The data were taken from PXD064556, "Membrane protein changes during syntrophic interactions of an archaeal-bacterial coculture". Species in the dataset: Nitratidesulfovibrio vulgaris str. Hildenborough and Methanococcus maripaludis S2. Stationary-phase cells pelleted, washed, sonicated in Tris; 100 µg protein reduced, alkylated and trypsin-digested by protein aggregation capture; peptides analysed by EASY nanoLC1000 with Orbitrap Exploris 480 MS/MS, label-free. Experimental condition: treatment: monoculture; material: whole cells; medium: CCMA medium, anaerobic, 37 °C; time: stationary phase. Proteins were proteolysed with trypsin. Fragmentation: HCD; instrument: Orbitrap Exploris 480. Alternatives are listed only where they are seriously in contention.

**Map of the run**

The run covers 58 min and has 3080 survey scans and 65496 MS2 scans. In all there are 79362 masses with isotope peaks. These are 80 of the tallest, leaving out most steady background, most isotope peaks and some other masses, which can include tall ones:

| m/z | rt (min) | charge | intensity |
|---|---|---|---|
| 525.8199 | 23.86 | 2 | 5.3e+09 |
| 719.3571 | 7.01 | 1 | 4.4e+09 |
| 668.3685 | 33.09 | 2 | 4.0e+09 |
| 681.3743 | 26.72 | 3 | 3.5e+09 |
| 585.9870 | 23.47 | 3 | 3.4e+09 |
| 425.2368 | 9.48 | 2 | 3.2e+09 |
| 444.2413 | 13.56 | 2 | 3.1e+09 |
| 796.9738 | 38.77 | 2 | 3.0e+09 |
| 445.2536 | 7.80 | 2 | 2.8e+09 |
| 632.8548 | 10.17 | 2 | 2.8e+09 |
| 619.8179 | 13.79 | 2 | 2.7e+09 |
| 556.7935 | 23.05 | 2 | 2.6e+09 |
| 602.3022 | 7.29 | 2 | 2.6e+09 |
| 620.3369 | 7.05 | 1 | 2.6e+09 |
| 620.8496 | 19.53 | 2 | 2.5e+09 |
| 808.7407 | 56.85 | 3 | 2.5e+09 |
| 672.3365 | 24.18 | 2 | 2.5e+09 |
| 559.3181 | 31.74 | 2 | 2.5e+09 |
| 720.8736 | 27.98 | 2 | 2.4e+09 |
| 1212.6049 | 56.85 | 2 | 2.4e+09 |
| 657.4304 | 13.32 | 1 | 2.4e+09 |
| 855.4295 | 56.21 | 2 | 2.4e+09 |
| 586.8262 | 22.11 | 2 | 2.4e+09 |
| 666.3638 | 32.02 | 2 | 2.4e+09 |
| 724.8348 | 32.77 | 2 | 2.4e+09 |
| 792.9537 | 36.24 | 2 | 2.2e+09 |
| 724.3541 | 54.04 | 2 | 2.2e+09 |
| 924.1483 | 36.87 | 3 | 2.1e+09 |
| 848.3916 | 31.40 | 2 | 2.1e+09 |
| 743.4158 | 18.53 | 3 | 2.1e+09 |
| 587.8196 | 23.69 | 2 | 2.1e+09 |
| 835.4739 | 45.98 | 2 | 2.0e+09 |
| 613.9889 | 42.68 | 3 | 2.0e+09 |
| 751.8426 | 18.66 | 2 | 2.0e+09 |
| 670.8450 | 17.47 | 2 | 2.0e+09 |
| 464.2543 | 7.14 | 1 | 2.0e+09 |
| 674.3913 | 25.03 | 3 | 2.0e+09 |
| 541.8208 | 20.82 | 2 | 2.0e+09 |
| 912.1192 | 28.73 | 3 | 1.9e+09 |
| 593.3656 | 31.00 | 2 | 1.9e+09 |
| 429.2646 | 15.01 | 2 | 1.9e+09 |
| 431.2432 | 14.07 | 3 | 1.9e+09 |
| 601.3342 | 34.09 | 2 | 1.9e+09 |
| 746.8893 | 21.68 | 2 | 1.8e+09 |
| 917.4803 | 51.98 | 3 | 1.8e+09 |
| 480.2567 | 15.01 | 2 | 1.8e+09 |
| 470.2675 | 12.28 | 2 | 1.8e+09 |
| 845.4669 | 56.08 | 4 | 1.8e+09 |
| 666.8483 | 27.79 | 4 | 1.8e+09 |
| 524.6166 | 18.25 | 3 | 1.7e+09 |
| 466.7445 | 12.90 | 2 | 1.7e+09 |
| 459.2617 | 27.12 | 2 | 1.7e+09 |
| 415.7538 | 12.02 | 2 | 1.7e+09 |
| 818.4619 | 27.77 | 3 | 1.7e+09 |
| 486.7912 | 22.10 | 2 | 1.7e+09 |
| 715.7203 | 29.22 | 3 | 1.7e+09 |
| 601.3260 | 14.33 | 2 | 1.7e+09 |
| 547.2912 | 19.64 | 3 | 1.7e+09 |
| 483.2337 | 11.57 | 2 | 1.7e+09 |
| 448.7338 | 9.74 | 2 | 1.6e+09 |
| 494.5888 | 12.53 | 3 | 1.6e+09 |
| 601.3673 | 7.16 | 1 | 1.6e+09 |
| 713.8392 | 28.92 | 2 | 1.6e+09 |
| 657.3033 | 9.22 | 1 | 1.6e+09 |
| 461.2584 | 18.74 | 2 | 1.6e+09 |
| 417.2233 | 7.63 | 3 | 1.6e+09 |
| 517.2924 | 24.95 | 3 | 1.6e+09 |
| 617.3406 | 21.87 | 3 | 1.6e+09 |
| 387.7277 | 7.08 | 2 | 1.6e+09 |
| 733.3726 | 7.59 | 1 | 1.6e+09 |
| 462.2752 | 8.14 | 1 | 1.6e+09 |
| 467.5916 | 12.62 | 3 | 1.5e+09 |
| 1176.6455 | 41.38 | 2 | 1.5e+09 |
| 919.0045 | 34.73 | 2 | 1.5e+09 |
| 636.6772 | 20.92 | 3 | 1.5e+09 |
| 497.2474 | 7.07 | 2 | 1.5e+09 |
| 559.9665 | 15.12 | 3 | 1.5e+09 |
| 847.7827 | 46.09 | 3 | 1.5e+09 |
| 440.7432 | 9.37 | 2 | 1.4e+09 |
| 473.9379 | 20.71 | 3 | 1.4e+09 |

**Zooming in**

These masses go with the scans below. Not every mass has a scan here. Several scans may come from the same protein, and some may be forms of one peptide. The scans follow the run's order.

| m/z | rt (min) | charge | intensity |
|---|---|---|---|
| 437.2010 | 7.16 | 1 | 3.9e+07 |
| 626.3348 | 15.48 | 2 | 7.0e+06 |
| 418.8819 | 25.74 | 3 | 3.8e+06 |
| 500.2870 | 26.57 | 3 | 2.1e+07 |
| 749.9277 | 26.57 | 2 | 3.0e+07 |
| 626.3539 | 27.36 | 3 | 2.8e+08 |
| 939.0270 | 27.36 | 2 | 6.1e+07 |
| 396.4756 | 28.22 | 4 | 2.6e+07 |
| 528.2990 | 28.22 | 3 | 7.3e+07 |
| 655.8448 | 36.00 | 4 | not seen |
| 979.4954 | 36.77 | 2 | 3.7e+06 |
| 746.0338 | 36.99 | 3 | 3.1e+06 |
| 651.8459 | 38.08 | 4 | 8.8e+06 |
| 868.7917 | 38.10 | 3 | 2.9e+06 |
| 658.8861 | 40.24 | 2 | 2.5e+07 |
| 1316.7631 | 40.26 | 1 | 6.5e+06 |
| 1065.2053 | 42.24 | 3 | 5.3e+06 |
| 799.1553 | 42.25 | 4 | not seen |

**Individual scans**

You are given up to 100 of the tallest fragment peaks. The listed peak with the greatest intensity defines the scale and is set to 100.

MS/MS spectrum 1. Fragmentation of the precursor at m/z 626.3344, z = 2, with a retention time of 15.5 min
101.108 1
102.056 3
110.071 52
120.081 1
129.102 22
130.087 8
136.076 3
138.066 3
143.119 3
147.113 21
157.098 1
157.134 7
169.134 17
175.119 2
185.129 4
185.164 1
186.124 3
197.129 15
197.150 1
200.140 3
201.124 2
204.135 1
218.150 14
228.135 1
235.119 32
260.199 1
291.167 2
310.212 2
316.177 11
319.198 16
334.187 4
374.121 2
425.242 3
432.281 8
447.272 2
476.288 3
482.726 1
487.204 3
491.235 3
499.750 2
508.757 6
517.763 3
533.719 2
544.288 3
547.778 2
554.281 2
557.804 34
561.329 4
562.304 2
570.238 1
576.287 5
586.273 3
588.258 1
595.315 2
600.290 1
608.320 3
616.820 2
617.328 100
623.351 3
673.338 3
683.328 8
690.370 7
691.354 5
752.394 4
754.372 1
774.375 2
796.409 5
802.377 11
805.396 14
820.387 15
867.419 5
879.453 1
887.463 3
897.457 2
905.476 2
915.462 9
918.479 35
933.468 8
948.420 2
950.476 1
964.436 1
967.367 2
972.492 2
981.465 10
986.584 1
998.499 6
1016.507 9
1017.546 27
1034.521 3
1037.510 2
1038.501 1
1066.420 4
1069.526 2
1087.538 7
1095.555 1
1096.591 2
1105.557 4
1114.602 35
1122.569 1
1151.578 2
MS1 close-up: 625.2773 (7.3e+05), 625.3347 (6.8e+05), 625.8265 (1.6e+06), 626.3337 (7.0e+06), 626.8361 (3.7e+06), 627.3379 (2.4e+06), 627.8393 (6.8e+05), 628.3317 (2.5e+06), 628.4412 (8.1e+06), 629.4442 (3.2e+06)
Top hit: HPVIDEEITAK
Confidence: 99%
Protein: Diaminopimelate epimerase (dapF, Q6LYS1)
Peak identities:
617.328,prec-H2O 2+
110.071,Imm-H
1114.602,y10
918.479,y8
557.804,y10 2+
235.119,b2
1017.546,y9
129.102,y1-H2O
147.113,y1
169.134,internal PV-CO
319.198,y3
820.387,b7
197.129,internal PV
805.396,y7
218.150,y2
802.377,b7-H2O
316.177,b3-H2O
915.462,b8-H2O
1016.507,b9-H2O
432.281,y4
130.087,y1-NH3
933.468,b8
683.328,internal PVIDEE
690.370,y6
1087.538,b10-H2O
508.757,b9-H2O 2+
1105.557,b10
561.329,y5
334.187,b3
1034.521,b9
487.204,internal IDEE
102.056,Imm-E
425.242,internal PVID
200.140,y2-H2O
517.763,b9 2+
544.288,b5-H2O
673.338,b6-H2O
562.304,b5
310.212,internal PVI
905.476,a8
554.281,internal PVIDE
1096.591,y10-H2O
447.272,b4
374.121,internal DEE
201.124,y2-NH3
101.108,Imm-K
Likely co-fragmented peptide: VGINDEFGKSGK, charge 2, m/z 625.83; its peaks: b2 157.098, y2 204.135, y3 291.167, y6 623.351, y7 752.394, y8 867.419, y9 981.465, y11 1151.578

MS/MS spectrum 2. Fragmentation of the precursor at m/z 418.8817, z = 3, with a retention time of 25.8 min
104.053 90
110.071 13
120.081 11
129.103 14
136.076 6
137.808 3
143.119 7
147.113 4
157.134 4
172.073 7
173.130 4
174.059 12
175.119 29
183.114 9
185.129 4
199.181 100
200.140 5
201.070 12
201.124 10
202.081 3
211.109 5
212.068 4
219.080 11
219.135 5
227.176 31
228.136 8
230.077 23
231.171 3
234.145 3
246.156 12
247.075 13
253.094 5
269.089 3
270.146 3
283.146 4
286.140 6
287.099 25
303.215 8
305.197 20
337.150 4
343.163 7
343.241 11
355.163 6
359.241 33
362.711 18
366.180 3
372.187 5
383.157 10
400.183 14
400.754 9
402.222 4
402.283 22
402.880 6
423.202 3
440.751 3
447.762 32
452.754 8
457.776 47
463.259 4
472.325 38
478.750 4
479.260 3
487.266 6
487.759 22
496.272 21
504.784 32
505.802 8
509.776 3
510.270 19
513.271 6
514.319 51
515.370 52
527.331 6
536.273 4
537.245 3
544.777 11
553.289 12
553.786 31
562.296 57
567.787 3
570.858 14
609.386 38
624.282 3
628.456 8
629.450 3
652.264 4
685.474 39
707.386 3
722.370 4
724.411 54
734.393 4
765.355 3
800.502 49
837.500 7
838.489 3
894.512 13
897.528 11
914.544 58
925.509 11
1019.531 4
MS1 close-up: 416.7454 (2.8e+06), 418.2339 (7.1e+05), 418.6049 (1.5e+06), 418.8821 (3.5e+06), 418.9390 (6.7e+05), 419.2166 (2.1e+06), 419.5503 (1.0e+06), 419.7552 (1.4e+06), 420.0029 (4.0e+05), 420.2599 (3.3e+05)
Top hit: MDNGLDHILAR
Confidence: 99%
Protein: Ribonuclease P protein component 3 (rnp3, P60781)
Peak identities:
104.053,Imm-M
562.296,y10 2+
724.411,y6
472.325,y4
609.386,y5
359.241,y3
447.762,y8 2+
504.784,y9 2+
553.786,y10-NH3 2+
175.119,y1
287.099,internal DNG
496.272,y9-NH3 2+
305.197,y5 2+
362.711,y6 2+
400.183,internal DNGL
110.071,Imm-H
247.075,b2
894.512,y8
553.289,y10-H2O 2+
246.156,y2
219.080,a2
383.157,b7-H2O 2+
837.500,y7
286.140,internal GLD
366.180,internal LDH
423.202,internal GLDH
479.260,internal LDHI
707.386,y6-NH3

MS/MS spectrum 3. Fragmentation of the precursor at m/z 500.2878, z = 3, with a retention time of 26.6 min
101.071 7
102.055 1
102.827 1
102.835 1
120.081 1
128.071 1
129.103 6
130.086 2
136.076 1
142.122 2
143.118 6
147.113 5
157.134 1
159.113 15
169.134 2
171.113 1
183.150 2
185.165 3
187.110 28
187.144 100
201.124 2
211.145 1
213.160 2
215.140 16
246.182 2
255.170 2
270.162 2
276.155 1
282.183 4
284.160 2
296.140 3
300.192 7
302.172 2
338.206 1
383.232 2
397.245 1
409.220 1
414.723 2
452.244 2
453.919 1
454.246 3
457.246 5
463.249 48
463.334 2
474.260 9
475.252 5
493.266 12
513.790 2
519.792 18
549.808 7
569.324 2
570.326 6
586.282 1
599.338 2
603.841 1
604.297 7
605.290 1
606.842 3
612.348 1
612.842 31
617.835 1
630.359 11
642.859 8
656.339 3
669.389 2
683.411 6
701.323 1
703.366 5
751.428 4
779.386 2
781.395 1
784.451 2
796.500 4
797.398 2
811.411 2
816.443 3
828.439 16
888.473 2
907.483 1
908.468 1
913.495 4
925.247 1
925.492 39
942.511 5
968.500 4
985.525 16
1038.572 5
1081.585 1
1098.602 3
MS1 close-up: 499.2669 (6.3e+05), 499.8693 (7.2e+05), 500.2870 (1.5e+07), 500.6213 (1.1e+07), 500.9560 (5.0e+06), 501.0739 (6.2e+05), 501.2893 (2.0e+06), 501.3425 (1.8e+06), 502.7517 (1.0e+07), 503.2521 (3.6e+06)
Top hit: NKVDILLVEGGDVK
Confidence: 90%
Protein: Ribonuclease P protein component 3 (rnp3, P60781)
Peak identities:
604.297,y6
683.411,b6
570.326,b5
129.103,y1-H2O
703.366,y7
475.252,y5
147.113,y1
457.246,b4
796.500,b7
816.443,y8
130.086,y1-NH3
246.182,y2
586.282,y6-H2O
102.055,Imm-E

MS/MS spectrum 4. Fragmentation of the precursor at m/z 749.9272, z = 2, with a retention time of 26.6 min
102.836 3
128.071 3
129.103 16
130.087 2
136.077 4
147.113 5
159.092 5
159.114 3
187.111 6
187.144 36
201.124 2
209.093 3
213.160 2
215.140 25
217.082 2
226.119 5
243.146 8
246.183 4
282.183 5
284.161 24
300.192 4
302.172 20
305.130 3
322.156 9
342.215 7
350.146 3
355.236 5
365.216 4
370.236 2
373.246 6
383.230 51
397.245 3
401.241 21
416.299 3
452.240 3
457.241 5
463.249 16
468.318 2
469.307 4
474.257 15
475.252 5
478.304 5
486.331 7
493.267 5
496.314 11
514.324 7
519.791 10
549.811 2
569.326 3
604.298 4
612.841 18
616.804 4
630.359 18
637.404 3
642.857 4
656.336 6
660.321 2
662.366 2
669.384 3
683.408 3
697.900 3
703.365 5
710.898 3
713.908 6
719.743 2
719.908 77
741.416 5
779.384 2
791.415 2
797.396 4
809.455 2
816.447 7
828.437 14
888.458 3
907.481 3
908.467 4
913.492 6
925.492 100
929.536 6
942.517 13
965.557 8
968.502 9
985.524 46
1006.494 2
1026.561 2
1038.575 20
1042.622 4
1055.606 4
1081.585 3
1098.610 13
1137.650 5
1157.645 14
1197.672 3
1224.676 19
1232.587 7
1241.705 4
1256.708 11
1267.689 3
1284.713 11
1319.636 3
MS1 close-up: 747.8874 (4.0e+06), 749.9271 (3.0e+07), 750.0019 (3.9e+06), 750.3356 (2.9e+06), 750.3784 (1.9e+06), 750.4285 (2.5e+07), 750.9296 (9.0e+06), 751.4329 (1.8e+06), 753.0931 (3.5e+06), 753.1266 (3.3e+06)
The same neutral mass as scan 3, in a different charge state and at about the same time. The peaks in common include scan 3's b4, b6, y1, y2, y5, y6, y7 and y8.
Top hit: NKVDILLVEGGDVK
Confidence: 90%
Protein: Ribonuclease P protein component 3 (rnp3, P60781)
Peak identities:
129.103,y1-H2O
1157.645,y11
1256.708,y12
243.146,b2
342.215,b3
816.447,y8
929.536,y9
703.365,y7
147.113,y1
226.119,b2-NH3
741.416,prec-NH3 2+
457.241,b4
475.252,y5
1042.622,y10
604.298,y6
246.183,y2
683.408,b6
130.087,y1-NH3

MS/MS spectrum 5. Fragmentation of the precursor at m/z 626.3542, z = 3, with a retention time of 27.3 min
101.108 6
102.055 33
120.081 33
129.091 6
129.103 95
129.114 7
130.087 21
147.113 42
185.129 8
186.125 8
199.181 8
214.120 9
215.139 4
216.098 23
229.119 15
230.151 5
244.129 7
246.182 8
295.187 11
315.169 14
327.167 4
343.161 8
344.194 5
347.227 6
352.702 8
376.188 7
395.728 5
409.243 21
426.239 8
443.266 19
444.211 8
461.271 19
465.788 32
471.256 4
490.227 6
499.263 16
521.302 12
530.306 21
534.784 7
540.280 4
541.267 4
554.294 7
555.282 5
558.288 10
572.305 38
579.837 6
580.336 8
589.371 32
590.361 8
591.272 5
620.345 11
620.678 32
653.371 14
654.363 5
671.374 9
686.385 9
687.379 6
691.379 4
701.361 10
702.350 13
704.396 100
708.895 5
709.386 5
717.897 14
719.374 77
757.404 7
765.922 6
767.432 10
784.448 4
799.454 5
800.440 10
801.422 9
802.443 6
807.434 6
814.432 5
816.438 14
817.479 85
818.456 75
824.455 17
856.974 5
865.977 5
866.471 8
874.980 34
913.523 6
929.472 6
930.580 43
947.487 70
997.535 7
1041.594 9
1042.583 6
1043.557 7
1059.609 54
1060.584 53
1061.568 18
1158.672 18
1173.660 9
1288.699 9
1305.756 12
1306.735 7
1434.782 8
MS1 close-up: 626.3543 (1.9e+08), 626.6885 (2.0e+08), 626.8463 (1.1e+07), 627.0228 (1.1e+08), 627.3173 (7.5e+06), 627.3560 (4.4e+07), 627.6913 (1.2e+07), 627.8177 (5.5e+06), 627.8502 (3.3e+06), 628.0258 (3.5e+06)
Top hit: KTNVEFVELIDKNTVK
Confidence: 99%
Protein: Diaminopimelate epimerase (dapF, Q6LYS1)
Peak identities:
704.396,y6
129.103,y1-H2O
817.479,y7
719.374,b6
818.456,b7
947.487,b8
1059.609,y9
1060.584,b9
930.580,y8
147.113,y1
572.305,b5
874.980,y15 2+
120.081,Imm-F
102.055,Imm-E
589.371,y5
620.678,prec-NH3 3+
465.788,y8 2+
216.098,internal TN
530.306,y9 2+
130.087,y1-NH3
409.243,y7 2+
443.266,b4
461.271,y4
1158.672,y10
824.455,y14 2+
229.119,internal VE
816.438,b14 2+
315.169,internal TNV
717.897,y12 2+
653.371,y11 2+
702.350,b6-NH3
1305.756,y11
521.302,y9-H2O 2+
620.345,prec-H2O 3+
295.187,y5 2+
800.440,b7-H2O
701.361,b6-H2O
767.432,y13 2+
1041.594,y9-H2O
686.385,y6-H2O
801.422,b7-NH3
1173.660,b10
1288.699,b11
214.120,internal NV
343.161,internal NVE
246.182,y2
1434.782,y12
444.211,internal TNVE
352.702,y6 2+
580.336,y10 2+ M+1
866.471,y15-NH3 2+
186.125,internal NV-CO
426.239,b4-NH3
554.294,b5-H2O
757.404,b13-NH3 2+
376.188,internal VEF
244.129,internal DK
1043.557,b9-NH3
347.227,y3
1042.583,y9-NH3
929.472,b8-H2O
579.837,y10 2+
807.434,b14-H2O 2+
687.379,y6-NH3
101.108,a1
913.523,y8-NH3
765.922,b13 2+
555.282,b5-NH3
865.977,b15 2+
230.151,b2
856.974,b15-H2O 2+
708.895,b12 2+
344.194,b3
709.386,y12-NH3 2+
471.256,internal IDKN
691.379,a6
327.167,b3-NH3

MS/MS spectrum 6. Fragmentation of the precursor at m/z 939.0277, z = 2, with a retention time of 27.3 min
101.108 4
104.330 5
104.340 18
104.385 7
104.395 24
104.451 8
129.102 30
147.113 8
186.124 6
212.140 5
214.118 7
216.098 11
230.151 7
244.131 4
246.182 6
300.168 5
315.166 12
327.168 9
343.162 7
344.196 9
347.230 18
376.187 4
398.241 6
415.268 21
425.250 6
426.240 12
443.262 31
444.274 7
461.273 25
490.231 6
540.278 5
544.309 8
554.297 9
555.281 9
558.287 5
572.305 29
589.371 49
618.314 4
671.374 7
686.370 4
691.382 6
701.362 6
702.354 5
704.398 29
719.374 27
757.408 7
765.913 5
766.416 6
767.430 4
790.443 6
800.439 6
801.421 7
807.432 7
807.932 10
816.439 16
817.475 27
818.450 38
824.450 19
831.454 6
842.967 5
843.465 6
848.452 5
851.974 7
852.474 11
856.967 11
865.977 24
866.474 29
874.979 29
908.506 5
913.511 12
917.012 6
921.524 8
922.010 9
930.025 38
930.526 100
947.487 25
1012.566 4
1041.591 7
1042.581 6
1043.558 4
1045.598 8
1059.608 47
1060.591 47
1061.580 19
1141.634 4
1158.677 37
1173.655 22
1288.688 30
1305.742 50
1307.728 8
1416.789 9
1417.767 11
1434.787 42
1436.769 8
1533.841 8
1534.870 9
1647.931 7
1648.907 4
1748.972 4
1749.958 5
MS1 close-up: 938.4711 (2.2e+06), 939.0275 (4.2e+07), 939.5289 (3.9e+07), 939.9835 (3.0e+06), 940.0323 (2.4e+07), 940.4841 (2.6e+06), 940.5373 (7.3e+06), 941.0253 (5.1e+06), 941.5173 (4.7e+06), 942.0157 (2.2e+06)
Same neutral mass as scan 5, in a different charge state and at about the same time. The peaks in common include scan 5's y7, y9, y10, y11, y12, y13 2+, y14 2+ and y15 2+.
Top hit: KTNVEFVELIDKNTVK
Confidence: 99%
Protein: Diaminopimelate epimerase (dapF, Q6LYS1)
Peak identities:
1305.742,y11
589.371,y5
1059.608,y9
1434.787,y12
818.450,b7
930.025,prec-H2O 2+
1158.677,y10
443.262,b4
129.102,y1-H2O
1288.688,b11
866.474,y15-NH3 2+
874.979,y15 2+
572.305,b5
704.398,y6
719.374,b6
817.475,y7
461.273,y4
947.487,b8
865.977,b15 2+
1173.655,b10
415.268,a4
824.450,y14 2+
347.230,y3
816.439,b14 2+
426.240,b4-NH3
315.166,internal TNV
216.098,internal TN
856.967,b15-H2O 2+
1417.767,y12-NH3
807.932,b14-NH3 2+
344.196,b3
1416.789,b12
555.281,b5-NH3
554.297,b5-H2O
327.168,b3-NH3
544.309,a5
147.113,y1
214.118,internal NV
230.151,b2
1041.591,y9-H2O
801.421,b7-NH3
343.162,internal NVE
757.408,b13-NH3 2+
807.432,b14-H2O 2+
701.362,b6-H2O
800.439,b7-H2O
691.382,a6
246.182,y2
790.443,a7
186.124,internal NV-CO
425.250,b4-H2O
1042.581,y9-NH3
766.416,b13 2+ M+1
490.231,internal NVEF
765.913,b13 2+
702.354,b6-NH3
212.140,b2-H2O
244.131,internal DK
767.430,y13 2+
101.108,a1
376.187,internal VEF

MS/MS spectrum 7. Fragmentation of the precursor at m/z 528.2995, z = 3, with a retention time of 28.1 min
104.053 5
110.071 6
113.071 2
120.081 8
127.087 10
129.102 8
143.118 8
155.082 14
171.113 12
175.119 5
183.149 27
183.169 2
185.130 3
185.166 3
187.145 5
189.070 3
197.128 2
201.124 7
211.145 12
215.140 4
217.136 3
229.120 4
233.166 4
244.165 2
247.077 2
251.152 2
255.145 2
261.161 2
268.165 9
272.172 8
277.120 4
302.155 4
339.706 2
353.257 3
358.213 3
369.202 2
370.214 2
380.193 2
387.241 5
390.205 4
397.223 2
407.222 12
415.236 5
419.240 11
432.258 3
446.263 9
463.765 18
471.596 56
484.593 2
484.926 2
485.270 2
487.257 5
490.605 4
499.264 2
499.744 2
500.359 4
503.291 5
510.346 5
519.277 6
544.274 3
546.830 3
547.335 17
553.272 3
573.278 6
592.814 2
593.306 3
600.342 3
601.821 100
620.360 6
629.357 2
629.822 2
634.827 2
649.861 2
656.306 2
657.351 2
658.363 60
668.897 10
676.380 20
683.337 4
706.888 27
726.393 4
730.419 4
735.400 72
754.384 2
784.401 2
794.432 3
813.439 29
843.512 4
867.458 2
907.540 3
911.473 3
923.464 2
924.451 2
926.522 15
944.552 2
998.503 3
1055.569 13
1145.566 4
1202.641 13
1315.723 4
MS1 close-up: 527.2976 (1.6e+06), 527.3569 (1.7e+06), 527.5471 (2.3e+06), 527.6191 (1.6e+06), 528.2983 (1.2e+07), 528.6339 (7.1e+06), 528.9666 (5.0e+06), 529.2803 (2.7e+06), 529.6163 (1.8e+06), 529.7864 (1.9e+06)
Top hit: IGPLFEIHEKFPR
Confidence: 99%
Protein: Diaminopimelate epimerase (dapF, Q6LYS1)
Peak identities:
601.821,y9 2+
735.400,y12 2+
658.363,y10 2+
471.596,y11 3+
813.439,y6
706.888,y11 2+
183.149,internal PL-CO
676.380,y5
463.765,y7 2+
547.335,y4
926.522,y7
155.082,internal GP
1202.641,y9
1055.569,y8
407.222,y6 2+
211.145,internal PL
171.113,b2
419.240,y3
127.087,internal GP-CO
268.165,b3
272.172,y2
120.081,Imm-F
143.118,a2
110.071,Imm-H
519.277,y8-H2O 2+
415.236,internal GPLF
487.257,internal PLFE
175.119,y1
503.291,internal LFEI
726.393,y12-H2O 2+
1315.723,y10
277.120,internal FE
390.205,internal LFE
233.166,internal LF-CO
490.605,y12 3+
593.306,y9-NH3 2+
600.342,internal PLFEI
358.213,internal PLF
261.161,internal LF
592.814,y9-H2O 2+
251.152,internal IH
255.145,y2-NH3
380.193,internal EIH

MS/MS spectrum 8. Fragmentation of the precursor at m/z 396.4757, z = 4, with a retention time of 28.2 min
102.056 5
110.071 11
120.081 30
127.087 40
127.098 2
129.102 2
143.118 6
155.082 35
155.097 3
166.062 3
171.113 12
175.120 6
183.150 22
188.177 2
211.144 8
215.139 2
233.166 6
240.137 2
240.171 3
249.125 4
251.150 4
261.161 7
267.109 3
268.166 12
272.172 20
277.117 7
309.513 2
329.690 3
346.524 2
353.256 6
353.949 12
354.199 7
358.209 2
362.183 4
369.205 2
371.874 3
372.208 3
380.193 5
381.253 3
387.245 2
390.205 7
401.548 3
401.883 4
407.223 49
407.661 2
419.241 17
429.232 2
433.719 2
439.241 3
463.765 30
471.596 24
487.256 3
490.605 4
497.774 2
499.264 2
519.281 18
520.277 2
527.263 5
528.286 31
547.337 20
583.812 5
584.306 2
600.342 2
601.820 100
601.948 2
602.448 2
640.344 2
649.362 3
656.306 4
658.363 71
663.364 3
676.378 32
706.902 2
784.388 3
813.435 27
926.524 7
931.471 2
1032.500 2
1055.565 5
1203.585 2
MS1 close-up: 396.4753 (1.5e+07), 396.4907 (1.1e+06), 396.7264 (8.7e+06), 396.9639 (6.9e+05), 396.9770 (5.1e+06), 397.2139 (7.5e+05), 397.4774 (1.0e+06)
Same neutral mass as scan 7, in a different charge state and at about the same time. Recurring here: that scan's y6 2+, y7, y7 2+, y8, y9 2+, y10 2+, y11 3+ and y12 3+.
Top hit: IGPLFEIHEKFPR
Confidence: 99%
Protein: Diaminopimelate epimerase (dapF, Q6LYS1)
Peak identities:
601.820,y9 2+
658.363,y10 2+
407.223,y6 2+
127.087,internal GP-CO
155.082,internal GP
676.378,y5
528.286,y8 2+
463.765,y7 2+
120.081,Imm-F
813.435,y6
471.596,y11 3+
183.150,internal PL-CO
547.337,y4
272.172,y2
519.281,y8-H2O 2+
419.241,y3
171.113,b2
353.949,y11 4+
268.166,b3
110.071,Imm-H
211.144,internal PL
277.117,internal FE
390.205,internal LFE
354.199,y11 4+ M+1
926.524,y7
261.161,internal LF
233.166,internal LF-CO
353.256,a4
143.118,a2
175.120,y1
380.193,internal EIH
527.263,internal FEIH
1055.565,y8
102.056,Imm-E
362.183,internal EIH-H2O
249.125,internal FE-CO
490.605,y12 3+
401.883,y9 3+ M+1
251.150,internal IH
487.256,internal PLFE
267.109,internal HE
401.548,y9 3+
329.690,y5-H2O 2+
240.171,a3
439.241,y10 3+
381.253,b4
649.362,y10-H2O 2+
309.513,y7 3+
600.342,internal PLFEI

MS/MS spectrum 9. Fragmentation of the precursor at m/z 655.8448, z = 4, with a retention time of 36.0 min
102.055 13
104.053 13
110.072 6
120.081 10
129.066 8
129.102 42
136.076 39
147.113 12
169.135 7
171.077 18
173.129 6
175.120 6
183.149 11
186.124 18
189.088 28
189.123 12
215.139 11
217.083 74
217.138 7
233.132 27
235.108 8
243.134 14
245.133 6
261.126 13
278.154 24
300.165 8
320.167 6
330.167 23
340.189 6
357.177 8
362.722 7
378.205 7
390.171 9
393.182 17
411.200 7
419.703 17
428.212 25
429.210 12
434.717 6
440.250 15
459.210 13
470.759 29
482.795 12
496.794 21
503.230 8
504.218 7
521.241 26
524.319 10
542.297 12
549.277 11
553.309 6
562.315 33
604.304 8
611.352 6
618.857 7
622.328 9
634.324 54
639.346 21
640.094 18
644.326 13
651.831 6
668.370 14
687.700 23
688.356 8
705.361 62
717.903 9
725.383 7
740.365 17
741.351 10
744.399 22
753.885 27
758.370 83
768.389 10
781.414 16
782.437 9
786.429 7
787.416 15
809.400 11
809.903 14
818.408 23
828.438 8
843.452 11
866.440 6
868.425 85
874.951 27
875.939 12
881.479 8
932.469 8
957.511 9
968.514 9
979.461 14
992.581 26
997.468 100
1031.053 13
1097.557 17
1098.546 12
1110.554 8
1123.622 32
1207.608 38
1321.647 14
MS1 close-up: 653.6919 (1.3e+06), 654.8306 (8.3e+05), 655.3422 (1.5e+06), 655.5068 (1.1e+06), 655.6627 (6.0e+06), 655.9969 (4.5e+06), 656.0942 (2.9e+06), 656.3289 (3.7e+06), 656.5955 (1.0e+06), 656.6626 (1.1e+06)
Top hit: M[+15.9949]LEGIFDINHVFDEEGIKTLKR
Confidence: 90%
Protein: Ribonuclease P protein component 3 (rnp3, P60781)
Peak identities:
233.132,a2
687.700,y17 3+
744.399,y19 3+
787.416,y20 3+
979.461,b17-H2O 2+
668.370,y11 2+
104.053,Imm-M
261.126,b2
1031.053,y17 2+
102.055,Imm-E
843.452,y14 2+
120.081,Imm-F
717.903,y12 2+
957.511,y16 2+
390.171,b3
786.429,y13 2+
175.120,y1
110.072,Imm-H
Likely co-fragmented peptide: TDLEGKNPLEYALQDMK, charge 3, m/z 655.66; its peaks: y1 147.113, b2 217.083, y2 278.154, b3 330.167, y3 393.182, b4 459.210, y4 521.241, y5 634.324, b6 644.326, y6 705.361, b7 758.370, y7 868.425, b9 968.514, y8 997.468, b10 1097.557, y9 1110.554, y10 1207.608, y11 1321.647

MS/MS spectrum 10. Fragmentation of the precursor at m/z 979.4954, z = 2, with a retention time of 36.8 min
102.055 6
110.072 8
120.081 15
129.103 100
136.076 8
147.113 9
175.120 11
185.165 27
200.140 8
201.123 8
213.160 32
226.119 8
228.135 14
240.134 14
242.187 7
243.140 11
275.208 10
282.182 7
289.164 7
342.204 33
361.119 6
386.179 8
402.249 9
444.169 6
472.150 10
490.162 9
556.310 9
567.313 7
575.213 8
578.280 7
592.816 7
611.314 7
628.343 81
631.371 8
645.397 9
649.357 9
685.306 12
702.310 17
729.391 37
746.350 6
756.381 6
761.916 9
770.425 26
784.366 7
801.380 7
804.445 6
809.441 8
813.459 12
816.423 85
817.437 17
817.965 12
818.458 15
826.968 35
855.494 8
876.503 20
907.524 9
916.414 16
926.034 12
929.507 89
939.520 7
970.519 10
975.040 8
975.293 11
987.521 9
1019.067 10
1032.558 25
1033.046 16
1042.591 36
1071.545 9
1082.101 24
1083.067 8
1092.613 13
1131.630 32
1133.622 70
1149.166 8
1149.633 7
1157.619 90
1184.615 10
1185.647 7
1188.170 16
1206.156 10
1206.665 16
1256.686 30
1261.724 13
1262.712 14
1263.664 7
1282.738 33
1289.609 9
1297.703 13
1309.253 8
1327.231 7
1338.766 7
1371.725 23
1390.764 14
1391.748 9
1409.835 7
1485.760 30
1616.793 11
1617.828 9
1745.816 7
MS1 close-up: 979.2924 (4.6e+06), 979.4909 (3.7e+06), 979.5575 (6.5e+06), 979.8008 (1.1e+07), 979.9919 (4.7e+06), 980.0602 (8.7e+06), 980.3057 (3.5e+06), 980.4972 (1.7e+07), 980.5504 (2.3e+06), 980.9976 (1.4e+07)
Top hit: VLEMNDVDILSTPELNR
Confidence: 90%
Protein: Ribonuclease P protein component 3 (rnp3, P60781)
Peak identities:
1157.619,y10
929.507,y8
816.423,y7
628.343,y5
729.391,y6
1042.591,y9
342.204,b3
213.160,b2
1256.686,y11
1485.760,y13
185.165,a2
1371.725,y12
702.310,b6
916.414,b8
228.135,internal LN
1616.793,y14
175.120,y1
402.249,y3
490.162,internal EMND
200.140,internal LN-CO
201.123,internal LS
801.380,b7
611.314,y5-NH3
289.164,y2
784.366,b7-NH3
102.055,Imm-E
361.119,internal MND

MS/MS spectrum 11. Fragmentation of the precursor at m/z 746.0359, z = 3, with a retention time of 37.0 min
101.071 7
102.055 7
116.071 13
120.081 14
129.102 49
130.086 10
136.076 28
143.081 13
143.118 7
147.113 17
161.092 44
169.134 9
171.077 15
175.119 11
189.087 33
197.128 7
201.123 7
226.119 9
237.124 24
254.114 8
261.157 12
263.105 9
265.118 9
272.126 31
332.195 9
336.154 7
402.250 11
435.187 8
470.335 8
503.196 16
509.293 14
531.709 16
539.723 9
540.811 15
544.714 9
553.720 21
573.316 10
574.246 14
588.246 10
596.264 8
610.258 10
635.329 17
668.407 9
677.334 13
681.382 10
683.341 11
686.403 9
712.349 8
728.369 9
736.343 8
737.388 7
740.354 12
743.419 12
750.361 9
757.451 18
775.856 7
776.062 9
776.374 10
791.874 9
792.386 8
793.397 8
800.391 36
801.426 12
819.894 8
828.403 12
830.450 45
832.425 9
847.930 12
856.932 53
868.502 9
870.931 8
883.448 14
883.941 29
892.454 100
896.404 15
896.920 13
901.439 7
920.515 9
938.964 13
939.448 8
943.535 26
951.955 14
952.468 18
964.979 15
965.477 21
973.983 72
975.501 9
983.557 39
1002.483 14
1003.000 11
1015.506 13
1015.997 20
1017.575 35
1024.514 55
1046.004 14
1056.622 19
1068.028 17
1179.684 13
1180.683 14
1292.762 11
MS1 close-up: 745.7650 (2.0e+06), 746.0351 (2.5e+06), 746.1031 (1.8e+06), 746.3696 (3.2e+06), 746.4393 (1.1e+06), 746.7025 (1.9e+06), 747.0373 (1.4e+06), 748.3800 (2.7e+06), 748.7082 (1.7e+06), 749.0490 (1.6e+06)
Top hit: none found
Seems to contain ions of: RVGEILSLDPVLISNQVVQR, charge 3, m/z 745.77; its peaks: y1 175.119, b6 668.407, y6 743.419, y7 830.450, y8 943.535, b9 983.557, y9 1056.622, b12 1292.762

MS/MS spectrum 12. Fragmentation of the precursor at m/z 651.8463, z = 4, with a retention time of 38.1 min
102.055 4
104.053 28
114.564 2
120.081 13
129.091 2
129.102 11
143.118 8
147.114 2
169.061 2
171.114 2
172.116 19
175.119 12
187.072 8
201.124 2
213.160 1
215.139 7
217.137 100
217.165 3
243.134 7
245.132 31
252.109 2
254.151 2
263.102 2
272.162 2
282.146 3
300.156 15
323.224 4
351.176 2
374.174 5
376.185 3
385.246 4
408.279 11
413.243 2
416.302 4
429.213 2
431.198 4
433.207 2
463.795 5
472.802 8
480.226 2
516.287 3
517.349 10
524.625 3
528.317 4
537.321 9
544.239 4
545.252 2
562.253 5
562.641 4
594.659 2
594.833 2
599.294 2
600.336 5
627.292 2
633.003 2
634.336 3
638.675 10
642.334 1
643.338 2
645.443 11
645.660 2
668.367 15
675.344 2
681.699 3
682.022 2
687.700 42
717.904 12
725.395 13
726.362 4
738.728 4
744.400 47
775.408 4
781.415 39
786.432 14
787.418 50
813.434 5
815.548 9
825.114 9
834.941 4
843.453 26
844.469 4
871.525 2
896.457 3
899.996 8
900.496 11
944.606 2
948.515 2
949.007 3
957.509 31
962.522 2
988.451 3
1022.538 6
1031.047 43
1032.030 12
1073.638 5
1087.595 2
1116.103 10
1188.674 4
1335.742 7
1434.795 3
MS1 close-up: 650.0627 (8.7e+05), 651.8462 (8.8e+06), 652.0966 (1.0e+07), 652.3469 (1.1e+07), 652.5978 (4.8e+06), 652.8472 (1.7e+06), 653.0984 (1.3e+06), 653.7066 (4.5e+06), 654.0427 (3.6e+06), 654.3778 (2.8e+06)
Against scan 9, the neutral mass is about 15.99 Da lighter. Shared peaks include scan 9's y12 2+, y13 2+, y14 2+, y16 2+, y17 2+, y17 3+, y19 3+ and y20 3+. Shifted by that mass: scan 9's b2 to 245.132, b3 to 374.174.
Top hit: MLEGIFDINHVFDEEGIKTLKR
Confidence: 99%
Protein: Ribonuclease P protein component 3 (rnp3, P60781)
Peak identities:
217.137,a2
787.418,y20 3+
744.400,y19 3+
1031.047,y17 2+
687.700,y17 3+
957.509,y16 2+
245.132,b2
104.053,Imm-M
843.453,y14 2+
668.367,y11 2+
300.156,internal LEG
786.432,y13 2+
725.395,y18 3+
120.081,Imm-F
175.119,y1
717.904,y12 2+
408.279,y7 2+
900.496,y15 2+ M+1
645.443,y5
1116.103,y19 2+
517.349,y4
638.675,y16 3+
825.114,y21 3+
537.321,y9 2+
815.548,y7
899.996,y15 2+
187.072,internal EG
472.802,y8 2+
143.118,internal GI-CO
1335.742,y11
243.134,internal LE
215.139,internal TL
1022.538,y17-NH3 2+
1073.638,y9
600.336,y15 3+
374.174,b3
463.795,y8-H2O 2+
834.941,y14-NH3 2+
323.224,y5 2+
431.198,b4
1188.674,y10
102.055,Imm-E
528.317,y9-H2O 2+
416.302,y3
562.641,y14 3+
949.007,y16-NH3 2+
282.146,internal LEG-H2O
376.185,internal IFD
1434.795,y12
524.625,y13 3+
944.606,y8
1087.595,y18 2+
594.833,y10 2+
433.207,internal GIFD
948.515,y16-H2O 2+
252.109,internal NH
171.114,internal GI
263.102,internal FD
169.061,internal EG-H2O
413.243,internal LEGI

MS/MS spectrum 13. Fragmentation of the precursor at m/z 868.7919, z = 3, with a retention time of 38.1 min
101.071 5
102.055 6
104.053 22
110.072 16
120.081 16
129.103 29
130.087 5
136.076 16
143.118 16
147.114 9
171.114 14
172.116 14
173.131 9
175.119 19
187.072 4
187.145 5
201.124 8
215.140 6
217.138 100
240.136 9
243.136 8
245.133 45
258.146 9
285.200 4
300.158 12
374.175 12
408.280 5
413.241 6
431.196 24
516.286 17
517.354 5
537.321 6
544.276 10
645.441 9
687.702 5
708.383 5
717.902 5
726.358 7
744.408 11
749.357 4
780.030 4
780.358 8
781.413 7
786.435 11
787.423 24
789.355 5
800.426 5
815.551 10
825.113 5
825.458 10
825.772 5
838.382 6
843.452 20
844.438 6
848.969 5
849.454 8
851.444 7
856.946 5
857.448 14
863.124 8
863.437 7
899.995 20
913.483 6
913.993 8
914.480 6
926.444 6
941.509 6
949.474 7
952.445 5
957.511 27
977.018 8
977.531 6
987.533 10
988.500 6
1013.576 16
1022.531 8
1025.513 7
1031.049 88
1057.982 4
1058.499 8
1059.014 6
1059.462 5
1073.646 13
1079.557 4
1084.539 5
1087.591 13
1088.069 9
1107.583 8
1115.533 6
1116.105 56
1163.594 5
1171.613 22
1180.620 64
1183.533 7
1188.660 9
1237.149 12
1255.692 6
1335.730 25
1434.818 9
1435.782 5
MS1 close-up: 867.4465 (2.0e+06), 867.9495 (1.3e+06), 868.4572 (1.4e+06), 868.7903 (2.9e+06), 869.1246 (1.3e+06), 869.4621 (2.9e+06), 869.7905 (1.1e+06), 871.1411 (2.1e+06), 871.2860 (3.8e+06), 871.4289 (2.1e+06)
Same neutral mass as scan 12, in a different charge state and at about the same time. Recurring here: scan 12's y13 2+, y14 2+, y15 2+, y16 2+, y17 2+, y18 2+, y19 2+ and y21 3+.
Top hit: MLEGIFDINHVFDEEGIKTLKR
Confidence: 99%
Protein: Ribonuclease P protein component 3 (rnp3, P60781)
Peak identities:
217.138,a2
1031.049,y17 2+
1180.620,y20 2+
1116.105,y19 2+
245.133,b2
957.511,y16 2+
1335.730,y11
431.196,b4
104.053,Imm-M
899.995,y15 2+
843.452,y14 2+
175.119,y1
516.286,a5
110.072,Imm-H
120.081,Imm-F
143.118,internal GI-CO
171.114,internal GI
1073.646,y9
1087.591,y18 2+
300.158,internal LEG
1237.149,y21 2+
374.175,b3
786.435,y13 2+
815.551,y7
544.276,b5
645.441,y5
1188.660,y10
1434.818,y12
1107.583,y19-NH3 2+
1022.531,y17-NH3 2+
863.124,prec-NH3 3+
243.136,internal LE
537.321,y9 2+
215.140,internal TL
413.241,internal LEGI
102.055,Imm-E
717.902,y12 2+
517.354,y4
825.113,y21 3+
187.145,internal TL-CO
408.280,y7 2+
187.072,internal EG

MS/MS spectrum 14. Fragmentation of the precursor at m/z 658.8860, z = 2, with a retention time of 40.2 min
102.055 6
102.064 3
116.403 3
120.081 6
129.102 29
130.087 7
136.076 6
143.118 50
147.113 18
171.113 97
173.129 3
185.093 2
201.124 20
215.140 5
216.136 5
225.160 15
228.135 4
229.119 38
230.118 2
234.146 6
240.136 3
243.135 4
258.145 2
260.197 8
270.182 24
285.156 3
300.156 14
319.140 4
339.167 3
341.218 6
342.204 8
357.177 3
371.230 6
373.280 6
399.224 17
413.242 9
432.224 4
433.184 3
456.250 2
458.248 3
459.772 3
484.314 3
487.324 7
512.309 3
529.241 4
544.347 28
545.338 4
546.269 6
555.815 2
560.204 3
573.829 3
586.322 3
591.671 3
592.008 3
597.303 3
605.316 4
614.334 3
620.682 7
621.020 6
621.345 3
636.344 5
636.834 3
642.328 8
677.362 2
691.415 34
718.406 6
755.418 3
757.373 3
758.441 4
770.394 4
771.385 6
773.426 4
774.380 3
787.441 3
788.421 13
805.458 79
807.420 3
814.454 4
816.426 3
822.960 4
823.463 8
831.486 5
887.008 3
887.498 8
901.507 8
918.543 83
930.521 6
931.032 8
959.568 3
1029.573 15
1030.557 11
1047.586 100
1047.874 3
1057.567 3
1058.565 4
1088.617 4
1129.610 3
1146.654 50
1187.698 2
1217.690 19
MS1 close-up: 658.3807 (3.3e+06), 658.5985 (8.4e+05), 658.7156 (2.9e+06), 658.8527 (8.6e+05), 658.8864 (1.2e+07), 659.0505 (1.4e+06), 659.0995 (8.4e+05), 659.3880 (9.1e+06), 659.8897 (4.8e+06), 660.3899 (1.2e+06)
Top hit: VAVELNFGNLLK
Confidence: 99%
Protein: Ribonuclease P protein component 3 (rnp3, P60781)
Peak identities:
1047.586,y9
171.113,b2
918.543,y8
805.458,y7
1146.654,y10
143.118,a2
229.119,internal VE
691.415,y6
129.102,y1-H2O
544.347,y5
270.182,b3
1217.690,y11
147.113,y1
399.224,b4
1029.573,y9-H2O
300.156,internal AVE
1030.557,y9-NH3
413.242,internal AVEL
260.197,y2
342.204,internal VEL
901.507,y8-NH3
130.087,y1-NH3
487.324,y4
341.218,internal NLL
102.055,Imm-E
371.230,a4
120.081,Imm-F
373.280,y3
215.140,internal EL-CO
228.135,internal LN
432.224,internal LNFG
773.426,b7
243.135,internal EL
319.140,internal NFG
357.177,internal ELN
285.156,internal GNL
573.829,y10 2+
484.314,a5
512.309,b5
339.167,internal ELN-H2O
1057.567,b10
433.184,internal NFGN
459.772,y8 2+
Likely co-fragmented peptide: ISKETQVVEKLLEEISK, charge 3, m/z 658.38; its peaks: b2 201.124, y2 234.146, y5 605.316, y7 831.486, y9 1088.617, y10 1187.698

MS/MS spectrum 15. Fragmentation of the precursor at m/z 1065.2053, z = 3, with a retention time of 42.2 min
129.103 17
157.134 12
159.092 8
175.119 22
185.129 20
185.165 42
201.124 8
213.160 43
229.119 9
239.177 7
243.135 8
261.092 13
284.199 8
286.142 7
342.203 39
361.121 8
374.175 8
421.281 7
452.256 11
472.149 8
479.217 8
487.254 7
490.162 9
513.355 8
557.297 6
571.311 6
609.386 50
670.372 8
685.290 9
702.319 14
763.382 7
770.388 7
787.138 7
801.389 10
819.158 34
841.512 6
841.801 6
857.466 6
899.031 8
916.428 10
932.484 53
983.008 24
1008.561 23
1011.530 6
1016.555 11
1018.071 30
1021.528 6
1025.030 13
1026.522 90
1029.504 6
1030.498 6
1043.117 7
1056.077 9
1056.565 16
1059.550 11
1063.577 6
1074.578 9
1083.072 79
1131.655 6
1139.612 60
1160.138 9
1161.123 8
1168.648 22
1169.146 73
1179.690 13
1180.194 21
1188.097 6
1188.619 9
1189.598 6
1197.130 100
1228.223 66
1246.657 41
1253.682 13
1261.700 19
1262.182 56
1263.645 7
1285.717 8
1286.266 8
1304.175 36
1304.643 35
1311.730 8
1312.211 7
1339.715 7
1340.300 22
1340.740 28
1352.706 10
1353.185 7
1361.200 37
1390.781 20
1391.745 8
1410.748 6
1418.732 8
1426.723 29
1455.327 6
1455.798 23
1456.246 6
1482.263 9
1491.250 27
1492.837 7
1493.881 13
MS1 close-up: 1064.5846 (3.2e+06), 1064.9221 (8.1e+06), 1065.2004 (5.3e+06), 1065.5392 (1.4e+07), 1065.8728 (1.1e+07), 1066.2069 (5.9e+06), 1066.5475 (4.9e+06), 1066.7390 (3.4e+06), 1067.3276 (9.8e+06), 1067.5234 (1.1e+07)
Compared with scan 10, the neutral mass is about 1235.62 Da heavier. The peaks in common include scan 10's b2, b3, b6, b7, b8 and y1.
Top hit: VLEMNDVDILSTPELNRMDNGLDHILAR
Confidence: 99%
Protein: Ribonuclease P protein component 3 (rnp3, P60781)
Peak identities:
1197.130,y21 2+
1026.522,y18 2+
1083.072,y19 2+
1139.612,y20 2+
932.484,y16 2+
609.386,y5
213.160,b2
185.165,a2
1246.657,y22 2+
342.203,b3
1361.200,y24 2+
1304.175,y23 2+
1426.723,y25 2+
1491.250,y26 2+
983.008,y17 2+
1008.561,y9
175.119,y1
702.319,b6
261.092,internal EM
1059.550,prec-NH3 3+
916.428,b8
801.389,b7
1352.706,y24-NH3 2+
490.162,internal EMND
1188.619,y21-NH3 2+
685.290,b6-NH3
229.119,internal DI
201.124,internal LS
361.121,internal MND
374.175,internal LEM
243.135,internal LE
286.142,internal STP
1410.748,y12
1030.498,b9 M+1
1029.504,b9
Likely co-fragmented peptide: LAVETGVWPLFEIENGEFKLNYKPLKR, charge 3, m/z 1064.25; its peaks: b2 185.129, b3 284.199, y4 513.355, b6 571.311, b13 1455.798

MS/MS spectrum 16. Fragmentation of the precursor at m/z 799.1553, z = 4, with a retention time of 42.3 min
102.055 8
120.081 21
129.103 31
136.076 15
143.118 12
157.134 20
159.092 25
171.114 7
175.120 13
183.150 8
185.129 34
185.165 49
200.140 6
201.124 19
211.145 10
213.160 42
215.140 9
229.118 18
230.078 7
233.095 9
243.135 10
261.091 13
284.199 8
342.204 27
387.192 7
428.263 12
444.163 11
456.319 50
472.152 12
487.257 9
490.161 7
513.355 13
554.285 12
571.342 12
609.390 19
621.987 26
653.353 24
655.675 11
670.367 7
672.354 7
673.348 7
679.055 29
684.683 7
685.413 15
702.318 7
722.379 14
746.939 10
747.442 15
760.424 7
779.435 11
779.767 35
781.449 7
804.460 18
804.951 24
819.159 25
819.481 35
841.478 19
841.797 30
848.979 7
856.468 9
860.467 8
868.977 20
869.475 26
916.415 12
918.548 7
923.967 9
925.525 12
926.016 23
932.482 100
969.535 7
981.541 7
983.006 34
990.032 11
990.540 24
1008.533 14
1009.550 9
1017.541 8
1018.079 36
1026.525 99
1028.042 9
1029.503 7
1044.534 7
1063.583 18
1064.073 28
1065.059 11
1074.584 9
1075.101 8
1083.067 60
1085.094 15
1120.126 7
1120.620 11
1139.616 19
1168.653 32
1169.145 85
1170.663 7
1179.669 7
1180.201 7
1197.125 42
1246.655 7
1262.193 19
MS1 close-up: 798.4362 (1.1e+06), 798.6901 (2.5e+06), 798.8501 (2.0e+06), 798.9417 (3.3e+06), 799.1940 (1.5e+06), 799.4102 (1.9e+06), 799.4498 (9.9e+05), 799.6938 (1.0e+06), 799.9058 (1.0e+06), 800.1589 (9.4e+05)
Same neutral mass as scan 15, at another charge and at about the same time. Recurring here: that scan's y5, y16 2+, y17 2+, y18 2+, y19 2+, y20 2+, y21 2+ and y22 2+.
Top hit: VLEMNDVDILSTPELNRMDNGLDHILAR
Confidence: 90%
Protein: Ribonuclease P protein component 3 (rnp3, P60781)
Peak identities:
932.482,y16 2+
1026.525,y18 2+
1083.067,y19 2+
185.165,a2
1197.125,y21 2+
213.160,b2
819.481,y7-H2O
983.006,y17 2+
342.204,b3
621.987,y16 3+
990.540,y9-H2O
609.390,y5
1139.616,y20 2+
722.379,y19 3+
175.120,y1
916.415,b8
655.675,y17 3+
923.967,y16-NH3 2+
102.055,Imm-E
702.318,b6
684.683,y18 3+
490.161,internal EMND
1246.655,y22 2+
1029.503,b9

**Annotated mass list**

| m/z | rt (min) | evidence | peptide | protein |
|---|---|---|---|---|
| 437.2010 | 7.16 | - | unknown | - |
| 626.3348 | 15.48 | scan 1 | HPVIDEEITAK | dapF |
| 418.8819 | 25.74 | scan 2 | MDNGLDHILAR | rnp3 |
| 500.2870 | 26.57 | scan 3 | NKVDILLVEGGDVK | rnp3 |
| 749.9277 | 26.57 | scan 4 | NKVDILLVEGGDVK | rnp3 |
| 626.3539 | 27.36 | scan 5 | KTNVEFVELIDKNTVK | dapF |
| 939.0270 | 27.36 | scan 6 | KTNVEFVELIDKNTVK | dapF |
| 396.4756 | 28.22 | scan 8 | IGPLFEIHEKFPR | dapF |
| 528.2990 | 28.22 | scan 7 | IGPLFEIHEKFPR | dapF |
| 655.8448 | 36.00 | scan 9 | M[+15.9949]LEGIFDINHVFDEEGIKTLKR | rnp3 |
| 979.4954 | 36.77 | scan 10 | VLEMNDVDILSTPELNR | rnp3 |
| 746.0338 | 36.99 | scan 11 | unknown | - |
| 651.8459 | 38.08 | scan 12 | MLEGIFDINHVFDEEGIKTLKR | rnp3 |
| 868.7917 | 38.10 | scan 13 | MLEGIFDINHVFDEEGIKTLKR | rnp3 |
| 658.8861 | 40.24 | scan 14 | VAVELNFGNLLK | rnp3 |
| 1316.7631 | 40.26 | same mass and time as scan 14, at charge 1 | VAVELNFGNLLK | rnp3 |
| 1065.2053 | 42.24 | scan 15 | VLEMNDVDILSTPELNRMDNGLDHILAR | rnp3 |
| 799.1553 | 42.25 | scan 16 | VLEMNDVDILSTPELNRMDNGLDHILAR | rnp3 |

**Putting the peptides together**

- Scans 1, 5, 6, 7 and 8: 3 peptides of Diaminopimelate epimerase (dapF, Q6LYS1). These scans cover residues 137-147 and 178-206 of its 277 residues.
- Scans 2, 3, 4, 9, 10, 12, 13, 14, 15 and 16: 6 peptides of Ribonuclease P protein component 3 (rnp3, P60781). These scans cover residues 1-22, 79-92, 97-124 and 131-142 of its 232 residues.